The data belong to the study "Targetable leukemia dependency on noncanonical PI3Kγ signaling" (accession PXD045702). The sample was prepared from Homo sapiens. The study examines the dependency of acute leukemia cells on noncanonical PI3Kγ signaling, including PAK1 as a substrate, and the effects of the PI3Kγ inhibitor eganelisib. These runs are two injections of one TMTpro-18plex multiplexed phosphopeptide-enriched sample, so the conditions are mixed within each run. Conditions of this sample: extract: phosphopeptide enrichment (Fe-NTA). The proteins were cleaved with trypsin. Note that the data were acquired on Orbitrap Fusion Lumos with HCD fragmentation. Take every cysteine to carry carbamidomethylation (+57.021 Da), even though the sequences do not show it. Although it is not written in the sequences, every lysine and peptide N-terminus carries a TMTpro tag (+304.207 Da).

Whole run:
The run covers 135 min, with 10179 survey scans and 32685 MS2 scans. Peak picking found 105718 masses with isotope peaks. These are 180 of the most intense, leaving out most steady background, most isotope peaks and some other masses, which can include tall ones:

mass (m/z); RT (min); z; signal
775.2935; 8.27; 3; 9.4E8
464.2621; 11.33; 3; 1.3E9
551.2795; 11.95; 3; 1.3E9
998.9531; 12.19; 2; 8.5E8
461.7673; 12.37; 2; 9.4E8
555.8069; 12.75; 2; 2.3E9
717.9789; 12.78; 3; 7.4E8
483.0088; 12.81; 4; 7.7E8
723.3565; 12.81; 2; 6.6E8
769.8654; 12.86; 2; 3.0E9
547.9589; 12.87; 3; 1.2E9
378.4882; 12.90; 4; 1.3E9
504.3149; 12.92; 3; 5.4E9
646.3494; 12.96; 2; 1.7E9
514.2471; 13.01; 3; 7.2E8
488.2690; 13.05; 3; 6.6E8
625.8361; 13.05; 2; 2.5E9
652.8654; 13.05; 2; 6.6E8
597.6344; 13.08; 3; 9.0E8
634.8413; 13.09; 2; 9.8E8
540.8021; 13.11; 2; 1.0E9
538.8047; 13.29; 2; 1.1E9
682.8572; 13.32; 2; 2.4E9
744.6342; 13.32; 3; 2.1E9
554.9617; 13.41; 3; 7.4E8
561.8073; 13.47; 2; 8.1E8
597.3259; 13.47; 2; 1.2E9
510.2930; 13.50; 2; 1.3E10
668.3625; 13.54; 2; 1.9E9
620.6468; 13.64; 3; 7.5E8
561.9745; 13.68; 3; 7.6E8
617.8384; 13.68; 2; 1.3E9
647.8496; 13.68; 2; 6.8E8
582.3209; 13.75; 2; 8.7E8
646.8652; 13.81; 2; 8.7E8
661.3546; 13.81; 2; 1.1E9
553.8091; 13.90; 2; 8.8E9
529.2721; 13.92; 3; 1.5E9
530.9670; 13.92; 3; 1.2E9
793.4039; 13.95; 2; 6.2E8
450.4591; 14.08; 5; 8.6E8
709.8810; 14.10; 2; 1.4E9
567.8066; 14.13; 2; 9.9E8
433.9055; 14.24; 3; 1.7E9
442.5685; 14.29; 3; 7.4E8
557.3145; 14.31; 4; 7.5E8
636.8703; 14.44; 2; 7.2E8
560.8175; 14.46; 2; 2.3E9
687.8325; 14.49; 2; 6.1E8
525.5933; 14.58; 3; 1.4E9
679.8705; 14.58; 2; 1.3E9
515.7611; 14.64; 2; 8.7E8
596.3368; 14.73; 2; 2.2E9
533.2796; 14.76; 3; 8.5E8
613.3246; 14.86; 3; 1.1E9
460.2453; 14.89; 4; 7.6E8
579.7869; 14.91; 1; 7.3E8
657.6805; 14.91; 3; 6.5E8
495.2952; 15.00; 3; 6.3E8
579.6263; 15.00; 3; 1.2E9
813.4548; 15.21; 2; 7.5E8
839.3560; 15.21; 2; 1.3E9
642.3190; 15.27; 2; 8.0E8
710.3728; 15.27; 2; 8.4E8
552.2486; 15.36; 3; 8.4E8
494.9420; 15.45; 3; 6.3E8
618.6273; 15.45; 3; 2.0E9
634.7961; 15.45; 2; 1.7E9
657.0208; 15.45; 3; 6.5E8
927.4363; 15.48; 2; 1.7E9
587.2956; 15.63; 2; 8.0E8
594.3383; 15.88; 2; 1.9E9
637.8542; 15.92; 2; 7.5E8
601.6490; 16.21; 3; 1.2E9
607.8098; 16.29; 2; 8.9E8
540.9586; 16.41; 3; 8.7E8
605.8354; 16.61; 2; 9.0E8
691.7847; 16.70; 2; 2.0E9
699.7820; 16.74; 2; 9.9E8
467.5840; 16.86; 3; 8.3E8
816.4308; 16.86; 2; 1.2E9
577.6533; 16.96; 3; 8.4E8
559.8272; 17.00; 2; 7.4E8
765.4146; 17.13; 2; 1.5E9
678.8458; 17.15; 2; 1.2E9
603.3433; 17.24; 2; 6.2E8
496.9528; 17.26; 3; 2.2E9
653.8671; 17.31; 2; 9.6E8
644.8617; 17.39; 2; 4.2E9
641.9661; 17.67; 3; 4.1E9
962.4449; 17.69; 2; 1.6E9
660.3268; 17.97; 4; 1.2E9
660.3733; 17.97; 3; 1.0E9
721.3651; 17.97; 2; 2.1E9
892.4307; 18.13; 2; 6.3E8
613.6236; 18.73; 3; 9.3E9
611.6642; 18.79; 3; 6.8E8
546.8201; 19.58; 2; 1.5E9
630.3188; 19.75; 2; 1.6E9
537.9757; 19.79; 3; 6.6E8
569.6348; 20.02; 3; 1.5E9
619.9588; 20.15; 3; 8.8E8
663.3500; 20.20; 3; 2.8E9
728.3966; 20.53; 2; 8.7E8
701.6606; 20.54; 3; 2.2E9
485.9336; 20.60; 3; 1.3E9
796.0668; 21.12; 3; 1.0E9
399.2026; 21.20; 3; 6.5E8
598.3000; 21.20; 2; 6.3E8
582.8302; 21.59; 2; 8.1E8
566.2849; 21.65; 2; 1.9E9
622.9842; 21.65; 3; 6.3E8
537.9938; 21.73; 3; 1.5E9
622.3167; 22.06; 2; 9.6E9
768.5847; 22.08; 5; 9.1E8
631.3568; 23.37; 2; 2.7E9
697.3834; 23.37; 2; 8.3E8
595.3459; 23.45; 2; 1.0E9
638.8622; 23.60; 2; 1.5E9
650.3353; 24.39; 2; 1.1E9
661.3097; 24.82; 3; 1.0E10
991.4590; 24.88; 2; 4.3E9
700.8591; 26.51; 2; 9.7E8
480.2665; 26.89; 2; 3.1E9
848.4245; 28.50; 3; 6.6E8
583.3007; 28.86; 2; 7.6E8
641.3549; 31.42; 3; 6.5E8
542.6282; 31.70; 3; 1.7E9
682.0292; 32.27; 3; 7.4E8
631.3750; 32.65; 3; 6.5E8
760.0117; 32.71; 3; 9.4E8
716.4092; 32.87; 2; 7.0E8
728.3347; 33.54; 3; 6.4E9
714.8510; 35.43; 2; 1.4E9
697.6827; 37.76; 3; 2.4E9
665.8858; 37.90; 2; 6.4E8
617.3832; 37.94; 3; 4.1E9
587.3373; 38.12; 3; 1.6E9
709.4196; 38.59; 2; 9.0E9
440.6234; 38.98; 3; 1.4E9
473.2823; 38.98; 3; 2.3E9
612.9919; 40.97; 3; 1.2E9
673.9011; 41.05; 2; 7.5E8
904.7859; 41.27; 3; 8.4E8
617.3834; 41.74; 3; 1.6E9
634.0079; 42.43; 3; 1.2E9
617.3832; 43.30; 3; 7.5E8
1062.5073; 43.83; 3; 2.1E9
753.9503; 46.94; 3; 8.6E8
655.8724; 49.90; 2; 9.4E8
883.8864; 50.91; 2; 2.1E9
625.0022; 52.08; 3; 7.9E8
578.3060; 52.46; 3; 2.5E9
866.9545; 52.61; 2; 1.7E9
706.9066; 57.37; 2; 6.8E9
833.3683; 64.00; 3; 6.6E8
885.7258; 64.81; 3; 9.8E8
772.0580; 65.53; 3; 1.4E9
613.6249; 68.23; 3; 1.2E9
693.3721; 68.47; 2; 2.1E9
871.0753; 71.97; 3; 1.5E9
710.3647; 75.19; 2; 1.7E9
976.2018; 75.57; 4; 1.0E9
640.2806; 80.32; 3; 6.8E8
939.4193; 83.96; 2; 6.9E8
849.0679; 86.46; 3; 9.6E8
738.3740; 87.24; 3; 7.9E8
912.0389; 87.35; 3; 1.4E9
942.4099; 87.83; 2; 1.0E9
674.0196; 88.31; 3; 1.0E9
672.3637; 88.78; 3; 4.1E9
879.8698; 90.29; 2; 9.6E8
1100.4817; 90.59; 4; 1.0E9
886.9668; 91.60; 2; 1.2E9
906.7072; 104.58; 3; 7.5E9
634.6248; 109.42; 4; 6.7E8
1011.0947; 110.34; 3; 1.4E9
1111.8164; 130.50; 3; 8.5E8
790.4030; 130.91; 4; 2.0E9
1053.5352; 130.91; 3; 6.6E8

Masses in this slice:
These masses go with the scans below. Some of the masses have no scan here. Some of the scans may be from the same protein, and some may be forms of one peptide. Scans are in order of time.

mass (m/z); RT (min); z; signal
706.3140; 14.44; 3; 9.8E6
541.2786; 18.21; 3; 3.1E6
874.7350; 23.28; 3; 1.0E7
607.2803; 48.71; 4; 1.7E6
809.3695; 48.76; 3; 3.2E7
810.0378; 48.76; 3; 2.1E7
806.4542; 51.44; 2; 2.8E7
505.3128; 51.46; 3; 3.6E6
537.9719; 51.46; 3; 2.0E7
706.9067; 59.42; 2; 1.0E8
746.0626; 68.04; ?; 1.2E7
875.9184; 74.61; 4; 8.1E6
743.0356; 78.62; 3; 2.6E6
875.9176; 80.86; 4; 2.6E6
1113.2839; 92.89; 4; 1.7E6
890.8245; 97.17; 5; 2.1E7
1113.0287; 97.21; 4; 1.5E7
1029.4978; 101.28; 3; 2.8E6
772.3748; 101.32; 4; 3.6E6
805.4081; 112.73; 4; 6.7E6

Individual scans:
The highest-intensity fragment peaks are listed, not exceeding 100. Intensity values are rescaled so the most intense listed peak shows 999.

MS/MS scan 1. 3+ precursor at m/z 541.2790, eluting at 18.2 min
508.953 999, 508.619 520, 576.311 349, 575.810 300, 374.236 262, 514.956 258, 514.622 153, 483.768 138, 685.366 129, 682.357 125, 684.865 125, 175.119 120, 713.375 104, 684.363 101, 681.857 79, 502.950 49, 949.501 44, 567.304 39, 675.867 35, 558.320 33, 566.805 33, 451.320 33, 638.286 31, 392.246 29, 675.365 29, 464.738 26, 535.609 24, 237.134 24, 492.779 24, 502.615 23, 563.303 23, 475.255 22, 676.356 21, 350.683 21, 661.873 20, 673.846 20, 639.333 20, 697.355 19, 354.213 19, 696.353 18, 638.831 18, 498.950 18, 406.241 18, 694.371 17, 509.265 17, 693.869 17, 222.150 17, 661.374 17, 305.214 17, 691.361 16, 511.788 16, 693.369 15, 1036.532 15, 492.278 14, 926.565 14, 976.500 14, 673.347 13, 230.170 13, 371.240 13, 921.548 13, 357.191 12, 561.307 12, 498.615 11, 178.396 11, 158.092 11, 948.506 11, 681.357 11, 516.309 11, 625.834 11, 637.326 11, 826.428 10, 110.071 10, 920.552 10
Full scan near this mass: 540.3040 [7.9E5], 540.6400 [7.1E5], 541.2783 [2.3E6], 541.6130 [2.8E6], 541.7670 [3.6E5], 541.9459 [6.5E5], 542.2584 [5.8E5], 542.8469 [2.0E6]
Top hit: S[Phospho]PSPRPNMPVR - 70% / SPS[Phospho]PRPNMPVR - 30%
The doubt is over which residue is modified.
Source protein: 3'-5' RNA helicase YTHDC2 (YTHDC2, Q9H6S0)
Peak identities, assuming the first:
m/z 175.119: y1
m/z 371.240: y3
m/z 713.375: y6
m/z 357.191: y6++
m/z 483.768: y8++
m/z 575.810: y10++
m/z 158.092: y1-NH3
m/z 354.213: y3-NH3
m/z 696.353: y6-NH3
m/z 949.501: y8-NH3
m/z 475.255: y8-NH3++
m/z 1036.532: y9-NH3
m/z 566.805: y10-H2O++
m/z 558.320: b3-H3PO4
m/z 638.286: b3-H2O
m/z 406.241: b5-H3PO4++
m/z 511.788: b7-H3PO4++
m/z 625.834: b9-H3PO4++
m/z 675.365: b10-H3PO4++
m/z 508.619: p-H3PO4+++
m/z 305.214: tag ion
m/z 567.304: y10-H2O++ isotope
m/z 576.311: y10++ isotope
m/z 675.867: b10-H3PO4++ isotope

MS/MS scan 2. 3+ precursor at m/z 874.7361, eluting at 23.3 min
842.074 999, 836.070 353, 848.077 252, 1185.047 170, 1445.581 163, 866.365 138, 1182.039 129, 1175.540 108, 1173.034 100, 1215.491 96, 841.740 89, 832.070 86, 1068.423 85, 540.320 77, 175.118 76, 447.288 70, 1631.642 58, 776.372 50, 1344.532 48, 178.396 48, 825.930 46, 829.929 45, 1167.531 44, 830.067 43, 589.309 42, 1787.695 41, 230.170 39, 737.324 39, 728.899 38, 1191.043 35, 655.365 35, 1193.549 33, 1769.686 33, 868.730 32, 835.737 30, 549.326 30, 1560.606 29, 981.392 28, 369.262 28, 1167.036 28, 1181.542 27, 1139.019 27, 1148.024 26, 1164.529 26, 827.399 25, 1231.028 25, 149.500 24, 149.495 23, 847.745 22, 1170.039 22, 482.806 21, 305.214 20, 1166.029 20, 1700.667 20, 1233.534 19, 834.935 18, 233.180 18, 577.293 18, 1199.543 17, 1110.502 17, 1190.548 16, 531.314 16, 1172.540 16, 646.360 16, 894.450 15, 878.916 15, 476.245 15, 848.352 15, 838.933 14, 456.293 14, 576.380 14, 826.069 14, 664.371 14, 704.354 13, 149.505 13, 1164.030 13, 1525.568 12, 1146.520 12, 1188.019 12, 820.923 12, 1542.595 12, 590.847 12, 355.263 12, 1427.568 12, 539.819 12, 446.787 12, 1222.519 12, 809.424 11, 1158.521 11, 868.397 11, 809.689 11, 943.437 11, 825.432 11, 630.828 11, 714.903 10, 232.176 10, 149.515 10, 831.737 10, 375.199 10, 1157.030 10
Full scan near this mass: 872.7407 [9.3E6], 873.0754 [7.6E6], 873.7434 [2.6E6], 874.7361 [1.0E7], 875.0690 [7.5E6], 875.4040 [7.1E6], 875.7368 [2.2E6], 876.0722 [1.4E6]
Top hit: KSS[Phospho]ADTEFSDECTTAER - 85% / KS[Phospho]SADTEFSDECTTAER - 15%
The doubt is over which residue is modified.
Source protein: 3'-5' RNA helicase YTHDC2 (YTHDC2, Q9H6S0)
Peak identities, assuming the first:
m/z 175.118: y1
m/z 375.199: y3
m/z 476.245: y4
m/z 577.293: y5
m/z 737.324: y6
m/z 866.365: y7
m/z 981.392: y8
m/z 1068.423: y9
m/z 1215.491: y10
m/z 1344.532: y11
m/z 1445.581: y12
m/z 1560.606: y13
m/z 1631.642: y14
m/z 369.262: b1++
m/z 589.309: b5++
m/z 704.354: b7++
m/z 878.916: b10++
m/z 943.437: b11++
m/z 848.352: y7-H2O
m/z 1427.568: y12-H2O
m/z 1542.595: y13-H2O
m/z 1700.667: y15-H3PO4
m/z 1787.695: y16-H3PO4
m/z 447.288: b3-H3PO4++
m/z 482.806: b4-H3PO4++
m/z 540.320: b5-H3PO4++
m/z 590.847: b6-H3PO4++
m/z 630.828: b6-H2O++
m/z 655.365: b7-H3PO4++
m/z 728.899: b8-H3PO4++
m/z 829.929: b10-H3PO4++
m/z 894.450: b11-H3PO4++
m/z 1175.540: b16-H3PO4++
m/z 842.074: p-H3PO4+++
m/z 868.730: p-H2O+++
m/z 305.214: tag ion

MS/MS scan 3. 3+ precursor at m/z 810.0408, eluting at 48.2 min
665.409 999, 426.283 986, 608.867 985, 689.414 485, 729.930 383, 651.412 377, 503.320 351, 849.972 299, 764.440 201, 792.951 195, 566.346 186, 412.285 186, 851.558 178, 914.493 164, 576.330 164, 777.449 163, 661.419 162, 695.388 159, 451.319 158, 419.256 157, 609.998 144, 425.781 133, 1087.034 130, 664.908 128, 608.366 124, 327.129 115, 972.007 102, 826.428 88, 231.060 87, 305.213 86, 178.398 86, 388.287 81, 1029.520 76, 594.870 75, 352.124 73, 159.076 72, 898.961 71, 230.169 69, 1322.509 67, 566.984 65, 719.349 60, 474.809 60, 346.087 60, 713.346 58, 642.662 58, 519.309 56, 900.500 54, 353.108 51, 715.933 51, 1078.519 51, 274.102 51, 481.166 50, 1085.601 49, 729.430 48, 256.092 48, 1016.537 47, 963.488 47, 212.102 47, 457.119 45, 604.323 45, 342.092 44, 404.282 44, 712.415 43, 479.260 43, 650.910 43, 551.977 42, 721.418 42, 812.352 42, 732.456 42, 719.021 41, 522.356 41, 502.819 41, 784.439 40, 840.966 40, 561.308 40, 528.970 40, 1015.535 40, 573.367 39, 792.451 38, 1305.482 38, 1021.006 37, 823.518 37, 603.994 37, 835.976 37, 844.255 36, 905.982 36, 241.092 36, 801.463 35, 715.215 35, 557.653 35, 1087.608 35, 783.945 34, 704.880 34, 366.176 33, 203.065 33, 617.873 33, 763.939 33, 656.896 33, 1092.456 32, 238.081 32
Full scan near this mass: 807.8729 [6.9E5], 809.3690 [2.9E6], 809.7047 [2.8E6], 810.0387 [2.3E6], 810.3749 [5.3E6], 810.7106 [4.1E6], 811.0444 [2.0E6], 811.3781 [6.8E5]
Top hit: VDGIPNDS[Phospho]SDSEMEDK selected as M+2 - 45% / VDGIPNDSS[Phospho]DSEMEDK selected as M+2 - 25% / VDGIPNDSSDS[Phospho]EMEDK selected as M+2 - 20%
The doubt is over which residue is modified.
Source protein: 3'-5' RNA helicase YTHDC2 (YTHDC2, Q9H6S0)
Peak identities, assuming the first:
m/z 451.319: y1
m/z 566.346: y2
m/z 695.388: y3
m/z 826.428: y4
m/z 404.282: b1
m/z 519.309: b2
m/z 576.330: b3
m/z 689.414: b4
m/z 1015.535: b7
m/z 661.419: a4
m/z 305.213: tag ion
m/z 1016.537: b7 isotope

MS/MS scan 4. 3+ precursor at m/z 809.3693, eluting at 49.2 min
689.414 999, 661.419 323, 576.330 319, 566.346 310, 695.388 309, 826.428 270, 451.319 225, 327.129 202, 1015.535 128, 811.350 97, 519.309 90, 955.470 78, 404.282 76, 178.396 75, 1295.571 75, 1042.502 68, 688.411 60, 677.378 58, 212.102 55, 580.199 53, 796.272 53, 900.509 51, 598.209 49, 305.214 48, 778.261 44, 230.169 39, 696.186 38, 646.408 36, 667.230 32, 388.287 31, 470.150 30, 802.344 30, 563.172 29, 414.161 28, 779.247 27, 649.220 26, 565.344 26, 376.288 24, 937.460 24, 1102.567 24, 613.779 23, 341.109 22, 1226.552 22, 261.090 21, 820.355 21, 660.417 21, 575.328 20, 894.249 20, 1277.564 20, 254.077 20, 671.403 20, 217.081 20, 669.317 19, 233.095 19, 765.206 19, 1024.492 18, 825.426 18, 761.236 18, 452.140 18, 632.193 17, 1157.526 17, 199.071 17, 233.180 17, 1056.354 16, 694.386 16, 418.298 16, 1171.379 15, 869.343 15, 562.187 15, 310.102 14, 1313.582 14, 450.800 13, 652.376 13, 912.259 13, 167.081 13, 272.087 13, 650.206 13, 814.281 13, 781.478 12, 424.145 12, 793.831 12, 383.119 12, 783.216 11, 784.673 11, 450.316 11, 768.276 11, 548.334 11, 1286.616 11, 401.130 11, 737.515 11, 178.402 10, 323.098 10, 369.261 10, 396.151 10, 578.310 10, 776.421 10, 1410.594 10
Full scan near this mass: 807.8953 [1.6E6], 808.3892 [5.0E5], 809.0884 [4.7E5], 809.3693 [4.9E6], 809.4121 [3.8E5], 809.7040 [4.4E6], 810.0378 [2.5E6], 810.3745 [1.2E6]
Top hit: VDGIPNDSS[Phospho]DSEMEDK - 95%
Source protein: 3'-5' RNA helicase YTHDC2 (YTHDC2, Q9H6S0)
Peak identities:
m/z 451.319: y1
m/z 566.346: y2
m/z 695.388: y3
m/z 826.428: y4
m/z 955.470: y5
m/z 1042.502: y6
m/z 1157.526: y7
m/z 869.343: y12++
m/z 404.282: b1
m/z 519.309: b2
m/z 576.330: b3
m/z 689.414: b4
m/z 900.509: b6
m/z 1015.535: b7
m/z 1102.567: b8
m/z 677.378: y3-H2O
m/z 937.460: y5-H2O
m/z 1024.492: y6-H2O
m/z 1226.552: y8-H3PO4
m/z 613.779: y8-H3PO4++
m/z 1313.582: y9-H3PO4
m/z 820.355: y12-H3PO4++
m/z 671.403: b4-H2O
m/z 1286.616: b10-H3PO4
m/z 376.288: a1
m/z 548.334: a3
m/z 661.419: a4
m/z 199.071: int SE-H2O
m/z 212.102: int PN
m/z 217.081: int SE
m/z 233.095: int EM-CO
m/z 261.090: int EM
m/z 327.129: int PND
m/z 414.161: int PNDS
m/z 696.186: int PNDSS[Phospho]D
m/z 305.214: tag ion

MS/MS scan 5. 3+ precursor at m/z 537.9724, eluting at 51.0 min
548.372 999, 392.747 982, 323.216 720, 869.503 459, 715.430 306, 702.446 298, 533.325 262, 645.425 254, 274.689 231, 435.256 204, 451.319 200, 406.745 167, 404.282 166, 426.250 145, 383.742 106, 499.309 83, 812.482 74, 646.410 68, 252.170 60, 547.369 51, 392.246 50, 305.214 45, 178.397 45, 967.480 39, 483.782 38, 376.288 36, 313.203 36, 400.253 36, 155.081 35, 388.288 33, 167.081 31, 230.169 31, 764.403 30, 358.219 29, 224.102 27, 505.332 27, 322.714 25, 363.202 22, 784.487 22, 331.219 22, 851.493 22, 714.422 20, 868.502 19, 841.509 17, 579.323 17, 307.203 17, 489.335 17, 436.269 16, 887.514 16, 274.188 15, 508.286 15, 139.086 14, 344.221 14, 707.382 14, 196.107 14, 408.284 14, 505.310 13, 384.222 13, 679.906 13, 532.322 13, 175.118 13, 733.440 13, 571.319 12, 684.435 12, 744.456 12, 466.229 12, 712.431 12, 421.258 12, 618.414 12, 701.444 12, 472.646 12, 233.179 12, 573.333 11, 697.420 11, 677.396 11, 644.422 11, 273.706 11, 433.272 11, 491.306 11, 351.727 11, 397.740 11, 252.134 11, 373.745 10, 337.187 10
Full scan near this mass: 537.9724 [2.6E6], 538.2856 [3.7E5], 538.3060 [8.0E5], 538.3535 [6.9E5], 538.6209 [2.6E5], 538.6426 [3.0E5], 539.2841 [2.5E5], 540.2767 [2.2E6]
Top hit: VELS[Phospho]PGPPK - 90%
Peak identities:
m/z 451.319: y1
m/z 548.372: y2
m/z 274.689: y2++
m/z 645.425: y3
m/z 323.216: y3++
m/z 702.446: y4
m/z 351.727: y4++
m/z 400.253: y5++
m/z 404.282: b1
m/z 533.325: b2
m/z 646.410: b3
m/z 967.480: b6
m/z 684.435: y4-H2O
m/z 491.306: y7-H3PO4++
m/z 715.430: b4-H3PO4
m/z 812.482: b5-H3PO4
m/z 869.503: b6-H3PO4
m/z 376.288: a1
m/z 505.332: a2
m/z 618.414: a3
m/z 505.310: p-H3PO4+++
m/z 155.081: int PG
m/z 252.134: int PGP
m/z 305.214: tag ion

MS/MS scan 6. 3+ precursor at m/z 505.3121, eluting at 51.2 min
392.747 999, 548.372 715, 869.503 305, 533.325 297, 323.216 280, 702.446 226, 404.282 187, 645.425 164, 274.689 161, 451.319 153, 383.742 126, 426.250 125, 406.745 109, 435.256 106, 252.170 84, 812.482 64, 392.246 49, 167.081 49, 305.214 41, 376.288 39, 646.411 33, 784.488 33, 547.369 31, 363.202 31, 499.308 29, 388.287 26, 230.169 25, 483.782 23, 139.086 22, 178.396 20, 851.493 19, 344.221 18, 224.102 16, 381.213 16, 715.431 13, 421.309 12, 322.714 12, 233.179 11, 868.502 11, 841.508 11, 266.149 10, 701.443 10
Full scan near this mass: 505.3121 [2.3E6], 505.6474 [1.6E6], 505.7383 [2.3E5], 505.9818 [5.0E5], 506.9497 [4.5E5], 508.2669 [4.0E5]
Top hit: LLDS[Dehydrated]PGPPK - 85%
Source protein: Transcription elongation factor A protein 3 (TCEA3, O75764)
Peak identities:
m/z 451.319: y1
m/z 548.372: y2
m/z 274.689: y2++
m/z 645.425: y3
m/z 323.216: y3++
m/z 702.446: y4
m/z 646.411: b3
m/z 715.431: b4
m/z 812.482: b5
m/z 869.503: b6
m/z 426.250: y6-NH3++
m/z 851.493: b6-H2O
m/z 784.488: a5
m/z 841.508: a6
m/z 499.308: p-H2O+++
m/z 139.086: int S[Dehydrated]P-CO
m/z 167.081: int S[Dehydrated]P
m/z 224.102: int S[Dehydrated]PG
m/z 305.214: tag ion

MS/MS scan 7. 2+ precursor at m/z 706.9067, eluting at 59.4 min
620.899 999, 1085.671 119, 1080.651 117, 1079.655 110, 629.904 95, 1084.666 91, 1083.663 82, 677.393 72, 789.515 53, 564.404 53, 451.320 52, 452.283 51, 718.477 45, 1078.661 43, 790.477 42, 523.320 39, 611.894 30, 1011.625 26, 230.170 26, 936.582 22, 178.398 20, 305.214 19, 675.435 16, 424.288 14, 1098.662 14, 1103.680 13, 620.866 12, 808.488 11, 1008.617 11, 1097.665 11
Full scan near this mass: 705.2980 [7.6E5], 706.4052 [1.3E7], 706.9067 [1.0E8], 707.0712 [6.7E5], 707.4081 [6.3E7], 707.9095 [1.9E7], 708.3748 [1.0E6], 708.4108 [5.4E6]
Top hit: FNPPSDK - 30%
Source protein: Testis-expressed protein 36 (TEX36, Q5VZQ5), if the peptide is right
Peak identities:
m/z 451.320: y1
m/z 452.283: b1
m/z 424.288: a1
m/z 305.214: tag ion

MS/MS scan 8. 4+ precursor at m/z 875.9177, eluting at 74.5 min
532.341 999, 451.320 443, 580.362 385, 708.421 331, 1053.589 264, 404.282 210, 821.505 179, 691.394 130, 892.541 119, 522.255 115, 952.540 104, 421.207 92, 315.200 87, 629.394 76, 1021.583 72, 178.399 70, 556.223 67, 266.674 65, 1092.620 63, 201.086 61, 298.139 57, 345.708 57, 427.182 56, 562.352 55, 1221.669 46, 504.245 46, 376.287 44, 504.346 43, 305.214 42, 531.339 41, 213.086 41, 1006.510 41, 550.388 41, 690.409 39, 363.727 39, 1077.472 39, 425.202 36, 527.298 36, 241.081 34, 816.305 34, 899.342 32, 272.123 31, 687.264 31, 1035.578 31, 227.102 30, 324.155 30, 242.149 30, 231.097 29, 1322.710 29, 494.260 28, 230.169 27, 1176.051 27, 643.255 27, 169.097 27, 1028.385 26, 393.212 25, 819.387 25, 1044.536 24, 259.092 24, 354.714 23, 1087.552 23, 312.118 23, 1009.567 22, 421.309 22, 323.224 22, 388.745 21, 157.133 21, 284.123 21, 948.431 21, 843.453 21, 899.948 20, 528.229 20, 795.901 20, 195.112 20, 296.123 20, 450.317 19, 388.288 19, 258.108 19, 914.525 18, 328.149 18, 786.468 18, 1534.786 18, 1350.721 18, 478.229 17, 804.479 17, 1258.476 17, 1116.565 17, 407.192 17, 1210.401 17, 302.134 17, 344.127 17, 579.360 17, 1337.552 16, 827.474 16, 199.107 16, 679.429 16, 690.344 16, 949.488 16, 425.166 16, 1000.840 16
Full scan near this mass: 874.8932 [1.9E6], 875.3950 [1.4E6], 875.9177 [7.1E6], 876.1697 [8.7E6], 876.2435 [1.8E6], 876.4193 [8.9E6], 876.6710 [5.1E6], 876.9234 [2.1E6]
Top hit: VQPPPETPAEEEMET[Phospho]ETEAEALQEK - 90% / VQPPPETPAEEEMETET[Phospho]EAEALQEK - 10%
The doubt is over which residue is modified.
Source protein: Proline-, glutamic acid- and leucine-rich protein 1 (PELP1, Q8IZL8)
Peak identities, assuming the first:
m/z 451.320: y1
m/z 580.362: y2
m/z 708.421: y3
m/z 354.714: y3++
m/z 821.505: y4
m/z 892.541: y5
m/z 1021.583: y6
m/z 1092.620: y7
m/z 1322.710: y9
m/z 404.282: b1
m/z 532.341: b2
m/z 629.394: b3
m/z 952.540: b6
m/z 1053.589: b7
m/z 1221.669: b9
m/z 1350.721: b10
m/z 562.352: y2-H2O
m/z 690.409: y3-H2O
m/z 691.394: y3-NH3
m/z 345.708: y3-H2O++
m/z 804.479: y4-NH3
m/z 1534.786: y11-H3PO4
m/z 1035.578: b7-H2O
m/z 376.287: a1
m/z 504.346: a2
m/z 169.097: int PA
m/z 195.112: int PP
m/z 199.107: int TP
m/z 201.086: int AE
m/z 213.086: int ET-H2O
m/z 227.102: int PE
m/z 231.097: int ET
m/z 241.081: int EE-H2O
m/z 242.149: int LQ
m/z 258.108: int QE
m/z 259.092: int EE
m/z 272.123: int AEA
m/z 284.123: int TEA-H2O
m/z 298.139: int PAE
m/z 302.134: int TEA
m/z 324.155: int PPE
m/z 328.149: int PET
m/z 421.207: int PPPE
m/z 425.202: int PPET
m/z 427.182: int PAEE
m/z 522.255: int PPPET
m/z 556.223: int PAEEE
m/z 687.264: int PAEEEM
m/z 305.214: tag ion

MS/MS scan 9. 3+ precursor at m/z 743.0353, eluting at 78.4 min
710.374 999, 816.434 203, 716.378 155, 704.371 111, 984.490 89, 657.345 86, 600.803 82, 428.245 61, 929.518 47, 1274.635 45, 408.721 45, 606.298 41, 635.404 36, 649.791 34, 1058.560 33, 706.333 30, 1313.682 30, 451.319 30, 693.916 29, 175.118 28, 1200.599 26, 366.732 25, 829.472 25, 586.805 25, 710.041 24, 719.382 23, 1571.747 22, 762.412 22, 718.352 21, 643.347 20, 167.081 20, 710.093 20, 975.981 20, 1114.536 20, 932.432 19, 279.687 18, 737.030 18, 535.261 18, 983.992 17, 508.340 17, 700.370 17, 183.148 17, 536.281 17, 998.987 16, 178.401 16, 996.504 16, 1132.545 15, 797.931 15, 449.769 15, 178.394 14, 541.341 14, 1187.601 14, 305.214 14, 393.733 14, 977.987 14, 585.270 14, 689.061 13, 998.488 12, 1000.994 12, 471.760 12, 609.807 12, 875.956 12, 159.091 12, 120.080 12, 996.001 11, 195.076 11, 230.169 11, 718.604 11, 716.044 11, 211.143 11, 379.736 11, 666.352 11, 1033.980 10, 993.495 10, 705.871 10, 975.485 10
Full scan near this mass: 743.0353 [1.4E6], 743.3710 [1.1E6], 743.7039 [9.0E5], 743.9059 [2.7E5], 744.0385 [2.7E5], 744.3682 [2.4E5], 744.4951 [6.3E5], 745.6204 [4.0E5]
Top hit: PRPMS[Phospho]SEELPLASSWR - 99%
Source protein: 3'-5' RNA helicase YTHDC2 (YTHDC2, Q9H6S0)
Peak identities:
m/z 175.118: y1
m/z 535.261: y4
m/z 606.298: y5
m/z 719.382: y6
m/z 816.434: y7
m/z 408.721: y7++
m/z 929.518: y8
m/z 1058.560: y9
m/z 1187.601: y10
m/z 1274.635: y11
m/z 279.687: b2++
m/z 393.733: b4++
m/z 585.270: b7++
m/z 649.791: b8++
m/z 706.333: b9++
m/z 1571.747: y14-H3PO4
m/z 541.341: b2-NH3
m/z 428.245: b5-H3PO4++
m/z 471.760: b6-H3PO4++
m/z 536.281: b7-H3PO4++
m/z 1200.599: b8-H3PO4
m/z 600.803: b8-H3PO4++
m/z 1313.682: b9-H3PO4
m/z 657.345: b9-H3PO4++
m/z 705.871: b10-H3PO4++
m/z 762.412: b11-H3PO4++
m/z 797.931: b12-H3PO4++
m/z 710.374: p-H3PO4+++
m/z 737.030: p-H2O+++
m/z 183.148: int LP-CO
m/z 211.143: int LP
m/z 159.091: imm W
m/z 305.214: tag ion

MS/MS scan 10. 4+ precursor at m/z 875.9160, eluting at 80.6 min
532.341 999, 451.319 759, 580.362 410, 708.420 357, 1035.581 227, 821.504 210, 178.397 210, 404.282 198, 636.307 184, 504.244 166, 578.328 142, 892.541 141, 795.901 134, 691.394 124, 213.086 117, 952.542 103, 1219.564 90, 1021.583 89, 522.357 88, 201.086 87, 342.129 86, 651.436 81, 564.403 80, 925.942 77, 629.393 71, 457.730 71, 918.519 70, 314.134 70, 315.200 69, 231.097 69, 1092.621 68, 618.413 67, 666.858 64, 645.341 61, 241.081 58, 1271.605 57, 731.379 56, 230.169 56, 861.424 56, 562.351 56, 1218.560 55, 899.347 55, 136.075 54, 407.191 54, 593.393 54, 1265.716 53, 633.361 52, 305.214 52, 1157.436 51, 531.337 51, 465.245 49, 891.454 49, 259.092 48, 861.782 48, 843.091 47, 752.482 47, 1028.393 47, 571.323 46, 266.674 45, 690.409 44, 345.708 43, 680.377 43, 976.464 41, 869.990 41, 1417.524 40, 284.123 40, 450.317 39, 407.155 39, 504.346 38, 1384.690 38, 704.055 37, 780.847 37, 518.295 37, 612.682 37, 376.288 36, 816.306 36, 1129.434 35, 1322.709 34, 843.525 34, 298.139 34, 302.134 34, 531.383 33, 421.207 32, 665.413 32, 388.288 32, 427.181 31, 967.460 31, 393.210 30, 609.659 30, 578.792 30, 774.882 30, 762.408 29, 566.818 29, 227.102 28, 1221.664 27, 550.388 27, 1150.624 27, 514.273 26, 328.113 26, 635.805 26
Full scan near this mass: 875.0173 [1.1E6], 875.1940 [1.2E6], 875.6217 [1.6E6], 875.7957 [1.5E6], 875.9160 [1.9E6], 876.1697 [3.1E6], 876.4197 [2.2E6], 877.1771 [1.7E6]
The same precursor as scan 8, but 6 min later. A modification may sit on another residue here, which would move the fragments between the two sites. Recurring here: scan 8's y1, y2, y3, y4, y5, y6, y7 and y9.
Top hit: VQPPPET[Phospho]PAEEEMETETEAEALQEK - 99%
Source protein: Proline-, glutamic acid- and leucine-rich protein 1 (PELP1, Q8IZL8)
Peak identities:
m/z 451.319: y1
m/z 580.362: y2
m/z 708.420: y3
m/z 821.504: y4
m/z 892.541: y5
m/z 1021.583: y6
m/z 1092.621: y7
m/z 1221.664: y8
m/z 1322.709: y9
m/z 404.282: b1
m/z 532.341: b2
m/z 629.393: b3
m/z 952.542: b6
m/z 562.351: y2-H2O
m/z 690.409: y3-H2O
m/z 691.394: y3-NH3
m/z 345.708: y3-H2O++
m/z 1035.581: b7-H3PO4
m/z 376.288: a1
m/z 504.346: a2
m/z 201.086: int AE
m/z 213.086: int ET-H2O
m/z 227.102: int PE
m/z 231.097: int ET
m/z 241.081: int EE-H2O
m/z 259.092: int EE
m/z 284.123: int TEA-H2O
m/z 298.139: int PAE
m/z 302.134: int TEA
m/z 421.207: int PPPE
m/z 427.181: int PAEE
m/z 305.214: tag ion

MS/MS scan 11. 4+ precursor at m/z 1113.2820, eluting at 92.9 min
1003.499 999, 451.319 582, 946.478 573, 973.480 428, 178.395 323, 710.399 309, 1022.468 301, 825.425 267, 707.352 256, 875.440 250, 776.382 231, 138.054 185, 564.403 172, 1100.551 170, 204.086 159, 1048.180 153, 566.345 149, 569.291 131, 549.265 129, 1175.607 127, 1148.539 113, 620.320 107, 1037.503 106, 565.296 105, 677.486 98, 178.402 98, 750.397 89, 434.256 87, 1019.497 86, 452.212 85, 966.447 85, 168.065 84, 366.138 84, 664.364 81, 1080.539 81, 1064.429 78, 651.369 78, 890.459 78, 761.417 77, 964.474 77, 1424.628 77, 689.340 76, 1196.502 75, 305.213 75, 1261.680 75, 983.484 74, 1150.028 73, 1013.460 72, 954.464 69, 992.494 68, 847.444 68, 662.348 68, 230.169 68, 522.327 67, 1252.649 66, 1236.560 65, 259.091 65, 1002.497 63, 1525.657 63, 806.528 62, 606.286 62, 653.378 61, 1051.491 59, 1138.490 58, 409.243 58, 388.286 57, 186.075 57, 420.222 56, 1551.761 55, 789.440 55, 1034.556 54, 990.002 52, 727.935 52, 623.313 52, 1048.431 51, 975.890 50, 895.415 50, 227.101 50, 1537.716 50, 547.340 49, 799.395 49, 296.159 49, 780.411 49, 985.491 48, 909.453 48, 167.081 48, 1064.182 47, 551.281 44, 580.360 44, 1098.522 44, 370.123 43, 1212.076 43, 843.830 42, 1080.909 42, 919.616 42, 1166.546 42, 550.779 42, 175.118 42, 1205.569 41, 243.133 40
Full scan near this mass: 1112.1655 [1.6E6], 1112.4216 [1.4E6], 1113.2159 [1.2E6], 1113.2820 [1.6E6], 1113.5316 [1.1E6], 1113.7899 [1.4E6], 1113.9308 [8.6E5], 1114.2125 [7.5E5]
Top hit: EGESPAAGPPPQELVEEEPSAPPTLLEEET[Phospho]EDGSDK selected as M+1 - 98%
Source protein: Proline-, glutamic acid- and leucine-rich protein 1 (PELP1, Q8IZL8)
Peak identities:
m/z 451.319: y1
m/z 566.345: y2
m/z 653.378: y3
m/z 710.399: y4
m/z 825.425: y5
m/z 954.464: y6
m/z 1022.468: y15++
m/z 1150.028: y18++
m/z 434.256: b1
m/z 620.320: b3
m/z 707.352: b4
m/z 875.440: b6
m/z 946.478: b7
m/z 1003.499: b8
m/z 1100.551: b9
m/z 1551.761: b13
m/z 1037.503: y7-H3PO4
m/z 1166.546: y8-H3PO4
m/z 1424.628: y10-H3PO4
m/z 1537.716: y11-H3PO4
m/z 973.480: y15-H3PO4++
m/z 1013.460: y15-H2O++
m/z 689.340: b4-H2O
m/z 985.491: b8-H2O
m/z 847.444: a6
m/z 227.101: int EP
m/z 243.133: int EL
m/z 259.091: int EE
m/z 296.159: int PPT
m/z 409.243: int PPTL
m/z 420.222: int PPPQ
m/z 452.212: int PPQE
m/z 522.327: int PPTLL
m/z 549.265: int PPPQE
m/z 551.281: int PSAPPT
m/z 565.296: int PPQEL
m/z 651.369: int PPTLLE
m/z 662.348: int PPPQEL
m/z 664.364: int PPQELV
m/z 305.213: tag ion

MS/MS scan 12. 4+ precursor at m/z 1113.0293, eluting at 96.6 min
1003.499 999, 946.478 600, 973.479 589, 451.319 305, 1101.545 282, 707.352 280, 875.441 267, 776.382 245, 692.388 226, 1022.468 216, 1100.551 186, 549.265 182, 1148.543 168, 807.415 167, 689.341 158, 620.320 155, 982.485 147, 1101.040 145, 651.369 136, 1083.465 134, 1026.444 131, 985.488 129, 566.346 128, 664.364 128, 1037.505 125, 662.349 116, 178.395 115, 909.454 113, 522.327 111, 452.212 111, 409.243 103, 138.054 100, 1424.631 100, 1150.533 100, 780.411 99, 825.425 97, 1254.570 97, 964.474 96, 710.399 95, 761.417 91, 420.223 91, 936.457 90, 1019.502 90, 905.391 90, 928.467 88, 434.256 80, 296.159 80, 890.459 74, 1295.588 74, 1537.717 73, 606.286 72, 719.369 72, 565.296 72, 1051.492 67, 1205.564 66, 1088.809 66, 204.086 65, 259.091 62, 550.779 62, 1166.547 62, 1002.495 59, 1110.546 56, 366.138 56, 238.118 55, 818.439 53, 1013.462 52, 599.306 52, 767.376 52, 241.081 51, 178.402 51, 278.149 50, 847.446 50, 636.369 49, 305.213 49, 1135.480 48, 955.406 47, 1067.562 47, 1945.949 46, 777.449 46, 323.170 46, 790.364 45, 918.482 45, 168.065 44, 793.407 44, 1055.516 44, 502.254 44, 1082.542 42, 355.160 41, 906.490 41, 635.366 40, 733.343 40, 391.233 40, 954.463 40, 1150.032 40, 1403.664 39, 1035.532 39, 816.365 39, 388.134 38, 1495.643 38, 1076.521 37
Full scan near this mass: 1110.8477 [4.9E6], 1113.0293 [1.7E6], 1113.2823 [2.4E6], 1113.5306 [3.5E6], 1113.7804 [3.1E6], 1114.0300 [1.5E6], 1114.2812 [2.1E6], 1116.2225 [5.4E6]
Top hit: EGESPAAGPPPQELVEEEPSAPPTLLEEETEDGS[Phospho]DK - 99%
Source protein: Proline-, glutamic acid- and leucine-rich protein 1 (PELP1, Q8IZL8)
Peak identities:
m/z 451.319: y1
m/z 566.346: y2
m/z 733.343: y3
m/z 790.364: y4
m/z 905.391: y5
m/z 1135.480: y7
m/z 1022.468: y15++
m/z 1150.032: y18++
m/z 434.256: b1
m/z 620.320: b3
m/z 707.352: b4
m/z 875.441: b6
m/z 946.478: b7
m/z 1003.499: b8
m/z 1100.551: b9
m/z 635.366: y3-H3PO4
m/z 692.388: y4-H3PO4
m/z 807.415: y5-H3PO4
m/z 936.457: y6-H3PO4
m/z 1037.505: y7-H3PO4
m/z 1166.547: y8-H3PO4
m/z 1295.588: y9-H3PO4
m/z 1424.631: y10-H3PO4
m/z 1537.717: y11-H3PO4
m/z 1945.949: y15-H3PO4
m/z 973.479: y15-H3PO4++
m/z 1013.462: y15-H2O++
m/z 1101.040: y18-H3PO4++
m/z 689.341: b4-H2O
m/z 928.467: b7-H2O
m/z 985.488: b8-H2O
m/z 1082.542: b9-H2O
m/z 847.446: a6
m/z 918.482: a7
m/z 241.081: int EE-H2O
m/z 259.091: int EE
m/z 278.149: int PPT-H2O
m/z 296.159: int PPT
m/z 323.170: int PPQ
m/z 355.160: int PQE
m/z 388.134: int EEE
m/z 409.243: int PPTL
m/z 420.223: int PPPQ
m/z 452.212: int PPQE
m/z 522.327: int PPTLL
m/z 549.265: int PPPQE
m/z 565.296: int PPQEL
m/z 651.369: int PPTLLE
m/z 662.349: int PPPQEL
m/z 664.364: int PPQELV
m/z 305.213: tag ion
m/z 1101.545: y18-H3PO4++ isotope
m/z 1150.533: y18++ isotope

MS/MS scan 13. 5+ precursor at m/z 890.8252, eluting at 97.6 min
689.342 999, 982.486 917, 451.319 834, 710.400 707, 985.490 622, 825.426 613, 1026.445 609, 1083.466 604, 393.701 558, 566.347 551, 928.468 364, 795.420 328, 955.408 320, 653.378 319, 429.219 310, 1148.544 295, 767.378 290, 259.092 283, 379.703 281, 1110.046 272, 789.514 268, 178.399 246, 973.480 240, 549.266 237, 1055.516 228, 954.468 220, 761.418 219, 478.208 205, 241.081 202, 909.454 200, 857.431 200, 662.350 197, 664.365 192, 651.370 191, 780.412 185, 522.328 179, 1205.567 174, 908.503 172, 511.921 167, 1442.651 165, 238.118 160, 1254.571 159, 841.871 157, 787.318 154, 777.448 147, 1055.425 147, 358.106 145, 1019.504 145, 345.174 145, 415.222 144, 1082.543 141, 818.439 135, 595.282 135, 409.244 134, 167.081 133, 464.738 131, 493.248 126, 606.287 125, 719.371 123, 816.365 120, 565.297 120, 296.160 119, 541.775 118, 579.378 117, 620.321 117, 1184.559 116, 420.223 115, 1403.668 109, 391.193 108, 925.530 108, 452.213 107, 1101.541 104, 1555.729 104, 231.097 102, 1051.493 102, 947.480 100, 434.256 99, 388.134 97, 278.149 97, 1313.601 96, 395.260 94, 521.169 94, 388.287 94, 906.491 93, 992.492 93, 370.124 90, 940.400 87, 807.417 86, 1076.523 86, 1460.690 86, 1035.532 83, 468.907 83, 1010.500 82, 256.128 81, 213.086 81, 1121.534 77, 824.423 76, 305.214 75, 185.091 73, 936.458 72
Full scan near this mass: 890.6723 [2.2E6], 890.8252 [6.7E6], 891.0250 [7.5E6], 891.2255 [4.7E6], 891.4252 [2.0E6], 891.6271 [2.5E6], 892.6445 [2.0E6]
Top hit: EGES[Phospho]PAAGPPPQELVEEEPSAPPTLLEEETEDGSDK selected as M+1 - 99%
Source protein: Proline-, glutamic acid- and leucine-rich protein 1 (PELP1, Q8IZL8)
Peak identities:
m/z 451.319: y1
m/z 566.347: y2
m/z 653.378: y3
m/z 710.400: y4
m/z 825.426: y5
m/z 954.468: y6
m/z 1055.516: y7
m/z 1184.559: y8
m/z 1313.601: y9
m/z 1442.651: y10
m/z 1555.729: y11
m/z 982.486: y15++
m/z 1110.046: y18++
m/z 434.256: b1
m/z 620.321: b3
m/z 787.318: b4
m/z 955.408: b6
m/z 1026.445: b7
m/z 1083.466: b8
m/z 807.417: y5-H2O
m/z 936.458: y6-H2O
m/z 973.480: y15-H2O++
m/z 1101.541: y18-NH3++
m/z 689.342: b4-H3PO4
m/z 857.431: b6-H3PO4
m/z 928.468: b7-H3PO4
m/z 985.490: b8-H3PO4
m/z 1082.543: b9-H3PO4
m/z 167.081: int PS-H2O
m/z 185.091: int PS
m/z 213.086: int ET-H2O
m/z 231.097: int ET
m/z 238.118: int PSA-H2O
m/z 241.081: int EE-H2O
m/z 256.128: int PSA
m/z 259.092: int EE
m/z 278.149: int PPT-H2O
m/z 296.160: int PPT
m/z 370.124: int EEE-H2O
m/z 388.134: int EEE
m/z 409.244: int PPTL
m/z 420.223: int PPPQ
m/z 452.213: int PPQE
m/z 522.328: int PPTLL
m/z 549.266: int PPPQE
m/z 565.297: int PPQEL
m/z 651.370: int PPTLLE
m/z 662.350: int PPPQEL
m/z 664.365: int PPQELV
m/z 305.214: tag ion

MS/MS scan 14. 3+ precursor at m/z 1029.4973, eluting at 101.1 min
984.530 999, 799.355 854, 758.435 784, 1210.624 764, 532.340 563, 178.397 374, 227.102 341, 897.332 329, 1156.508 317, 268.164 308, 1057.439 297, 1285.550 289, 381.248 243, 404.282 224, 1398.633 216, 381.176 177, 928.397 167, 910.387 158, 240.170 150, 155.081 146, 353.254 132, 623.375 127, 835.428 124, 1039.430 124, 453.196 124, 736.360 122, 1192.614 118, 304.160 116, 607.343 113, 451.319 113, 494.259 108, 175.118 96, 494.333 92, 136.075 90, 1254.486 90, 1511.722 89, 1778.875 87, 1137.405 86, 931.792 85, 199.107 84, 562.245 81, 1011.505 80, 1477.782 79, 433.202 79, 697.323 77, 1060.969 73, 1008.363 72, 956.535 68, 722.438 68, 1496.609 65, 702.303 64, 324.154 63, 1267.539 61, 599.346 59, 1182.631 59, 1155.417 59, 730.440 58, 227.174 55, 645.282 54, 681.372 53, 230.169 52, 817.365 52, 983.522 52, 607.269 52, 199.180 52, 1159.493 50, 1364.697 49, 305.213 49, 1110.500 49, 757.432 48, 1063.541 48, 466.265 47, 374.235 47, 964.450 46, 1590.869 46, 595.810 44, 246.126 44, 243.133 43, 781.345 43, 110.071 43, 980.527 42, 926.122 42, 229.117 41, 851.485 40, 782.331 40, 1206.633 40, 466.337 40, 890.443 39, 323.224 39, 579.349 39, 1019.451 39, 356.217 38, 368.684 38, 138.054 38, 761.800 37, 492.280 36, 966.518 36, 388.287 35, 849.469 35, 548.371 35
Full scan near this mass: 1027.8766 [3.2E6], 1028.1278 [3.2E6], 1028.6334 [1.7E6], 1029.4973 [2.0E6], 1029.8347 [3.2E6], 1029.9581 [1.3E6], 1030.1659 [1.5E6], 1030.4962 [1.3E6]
Top hit: VQPEPEPEPGLLLEVEEPGT[Phospho]EEER - 99%
Source protein: Proline-, glutamic acid- and leucine-rich protein 1 (PELP1, Q8IZL8)
Peak identities:
m/z 175.118: y1
m/z 304.160: y2
m/z 433.202: y3
m/z 562.245: y4
m/z 897.332: y7
m/z 1155.417: y9
m/z 1254.486: y10
m/z 1496.609: y12
m/z 404.282: b1
m/z 532.340: b2
m/z 758.435: b4
m/z 984.530: b6
m/z 1210.624: b8
m/z 1364.697: b10
m/z 1477.782: b11
m/z 1590.869: b12
m/z 645.282: y5-H3PO4
m/z 702.303: y6-H3PO4
m/z 799.355: y7-H3PO4
m/z 928.397: y8-H3PO4
m/z 1008.363: y8-H2O
m/z 1057.439: y9-H3PO4
m/z 1137.405: y9-H2O
m/z 1156.508: y10-H3PO4
m/z 1285.550: y11-H3PO4
m/z 1398.633: y12-H3PO4
m/z 1511.722: y13-H3PO4
m/z 1778.875: y16-H3PO4
m/z 966.518: b6-H2O
m/z 1192.614: b8-H2O
m/z 730.440: a4
m/z 956.535: a6
m/z 1182.631: a8
m/z 155.081: int PG
m/z 199.107: int PE-CO
m/z 199.180: int LL-CO
m/z 227.102: int PE
m/z 227.174: int LL
m/z 229.117: int EV
m/z 243.133: int LE
m/z 268.164: int PGL
m/z 324.154: int PEP
m/z 356.217: int LLE
m/z 381.176: int PEPG
m/z 381.248: int PGLL
m/z 453.196: int PEPE
m/z 494.259: int PEPGL
m/z 494.333: int PGLLL
m/z 607.269: int PEPEPG
m/z 607.343: int PEPGLL
m/z 623.375: int PGLLLE
m/z 305.213: tag ion

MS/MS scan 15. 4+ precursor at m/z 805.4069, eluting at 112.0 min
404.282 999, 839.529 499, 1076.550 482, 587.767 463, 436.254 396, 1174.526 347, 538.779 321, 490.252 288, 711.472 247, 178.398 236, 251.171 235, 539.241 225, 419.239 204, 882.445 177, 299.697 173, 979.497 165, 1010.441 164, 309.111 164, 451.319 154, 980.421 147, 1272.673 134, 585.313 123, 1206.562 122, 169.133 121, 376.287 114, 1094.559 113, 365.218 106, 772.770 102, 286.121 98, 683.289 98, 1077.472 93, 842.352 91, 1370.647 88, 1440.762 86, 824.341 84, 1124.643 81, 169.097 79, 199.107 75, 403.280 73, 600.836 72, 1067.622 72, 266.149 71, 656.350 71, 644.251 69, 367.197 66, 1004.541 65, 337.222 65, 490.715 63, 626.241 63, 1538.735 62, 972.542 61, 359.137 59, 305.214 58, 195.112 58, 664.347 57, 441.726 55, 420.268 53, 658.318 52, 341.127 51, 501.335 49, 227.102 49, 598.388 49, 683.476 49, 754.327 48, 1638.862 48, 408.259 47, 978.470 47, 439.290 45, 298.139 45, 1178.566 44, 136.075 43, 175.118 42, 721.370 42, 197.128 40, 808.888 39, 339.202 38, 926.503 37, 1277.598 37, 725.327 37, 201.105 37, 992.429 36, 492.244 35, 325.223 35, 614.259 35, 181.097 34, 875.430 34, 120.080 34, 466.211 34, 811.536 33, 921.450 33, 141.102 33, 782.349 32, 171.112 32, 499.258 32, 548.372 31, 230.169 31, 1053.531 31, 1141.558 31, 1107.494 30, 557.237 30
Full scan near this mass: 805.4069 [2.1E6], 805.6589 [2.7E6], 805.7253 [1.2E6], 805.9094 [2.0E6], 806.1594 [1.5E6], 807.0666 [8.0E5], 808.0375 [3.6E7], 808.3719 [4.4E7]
Top hit: VPPLQPMGPTCPTPAPVPPPEAPS[Phospho]PFR - 99%
Source protein: Proline-, glutamic acid- and leucine-rich protein 1 (PELP1, Q8IZL8)
Peak identities:
m/z 175.118: y1
m/z 419.239: y3
m/z 683.289: y5
m/z 754.327: y6
m/z 980.421: y8
m/z 490.715: y8++
m/z 1077.472: y9
m/z 539.241: y9++
m/z 1174.526: y10
m/z 587.767: y10++
m/z 1370.647: y12
m/z 1538.735: y14
m/z 404.282: b1
m/z 501.335: b2
m/z 598.388: b3
m/z 711.472: b4
m/z 839.529: b5
m/z 1067.622: b7
m/z 1124.643: b8
m/z 585.313: y5-H3PO4
m/z 656.350: y6-H3PO4
m/z 882.445: y8-H3PO4
m/z 441.726: y8-H3PO4++
m/z 979.497: y9-H3PO4
m/z 490.252: y9-H3PO4++
m/z 1076.550: y10-H3PO4
m/z 538.779: y10-H3PO4++
m/z 1272.673: y12-H3PO4
m/z 1440.762: y14-H3PO4
m/z 1638.862: y16-H3PO4
m/z 1141.558: y22-H3PO4++
m/z 376.287: a1
m/z 683.476: a4
m/z 811.536: a5
m/z 141.102: int PA-CO
m/z 169.097: int PA
m/z 169.133: int PV-CO
m/z 171.112: int PT-CO
m/z 181.097: int PT-H2O
m/z 195.112: int PP
m/z 197.128: int PV
m/z 199.107: int PT
m/z 227.102: int PE
m/z 266.149: int PAP
m/z 286.121: int PMG
m/z 298.139: int PEA
m/z 339.202: int PLQ
m/z 341.127: int PTC-H2O
m/z 359.137: int PTC
m/z 365.218: int PAPV
m/z 367.197: int PTPA
m/z 436.254: int PPLQ
m/z 492.244: int PPPEA
m/z 557.237: int PTCPT
m/z 644.251: int PMGPTC
m/z 664.347: int PPLQPM
m/z 120.080: imm F
m/z 305.214: tag ion

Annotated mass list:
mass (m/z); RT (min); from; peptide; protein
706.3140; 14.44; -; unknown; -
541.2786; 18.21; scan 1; S[Phospho]PSPRPNMPVR (site uncertain); YTHDC2
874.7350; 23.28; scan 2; KSS[Phospho]ADTEFSDECTTAER (site uncertain); YTHDC2
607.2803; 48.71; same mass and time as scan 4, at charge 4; VDGIPNDSS[Phospho]DSEMEDK; YTHDC2
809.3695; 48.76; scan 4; VDGIPNDSS[Phospho]DSEMEDK; YTHDC2
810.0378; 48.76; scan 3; VDGIPNDS[Phospho]SDSEMEDK selected as M+2 (site uncertain); YTHDC2
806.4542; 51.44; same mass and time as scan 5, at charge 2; VELS[Phospho]PGPPK; -
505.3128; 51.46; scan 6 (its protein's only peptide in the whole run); LLDS[Dehydrated]PGPPK; TCEA3 (rests on one peptide)
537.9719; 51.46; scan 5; VELS[Phospho]PGPPK; -
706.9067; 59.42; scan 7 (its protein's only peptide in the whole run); FNPPSDK (only a guess); TEX36, if the peptide is right (rests on one peptide)
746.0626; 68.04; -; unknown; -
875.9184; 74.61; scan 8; VQPPPETPAEEEMET[Phospho]ETEAEALQEK (site uncertain); PELP1
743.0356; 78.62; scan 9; PRPMS[Phospho]SEELPLASSWR; YTHDC2
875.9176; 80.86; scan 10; VQPPPET[Phospho]PAEEEMETETEAEALQEK; PELP1
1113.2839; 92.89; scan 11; EGESPAAGPPPQELVEEEPSAPPTLLEEET[Phospho]EDGSDK selected as M+1; PELP1
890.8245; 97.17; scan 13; EGES[Phospho]PAAGPPPQELVEEEPSAPPTLLEEETEDGSDK selected as M+1; PELP1
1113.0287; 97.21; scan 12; EGESPAAGPPPQELVEEEPSAPPTLLEEETEDGS[Phospho]DK; PELP1
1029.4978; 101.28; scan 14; VQPEPEPEPGLLLEVEEPGT[Phospho]EEER; PELP1
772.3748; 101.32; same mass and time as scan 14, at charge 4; VQPEPEPEPGLLLEVEEPGT[Phospho]EEER; PELP1
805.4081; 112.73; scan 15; VPPLQPMGPTCPTPAPVPPPEAPS[Phospho]PFR; PELP1

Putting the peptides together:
- Scans 1, 2, 3, 4 and 9: 4 peptides of 3'-5' RNA helicase YTHDC2 (YTHDC2, Q9H6S0). These scans cover residues 1082-1097, 1179-1194, 1200-1216 and 1279-1289 of its 1430 residues.
- Scans 8, 10, 11, 12, 13, 14 and 15: 4 peptides of Proline-, glutamic acid- and leucine-rich protein 1 (PELP1, Q8IZL8). These scans cover residues 635-661, 995-1018 and 1040-1100 of its 1130 residues.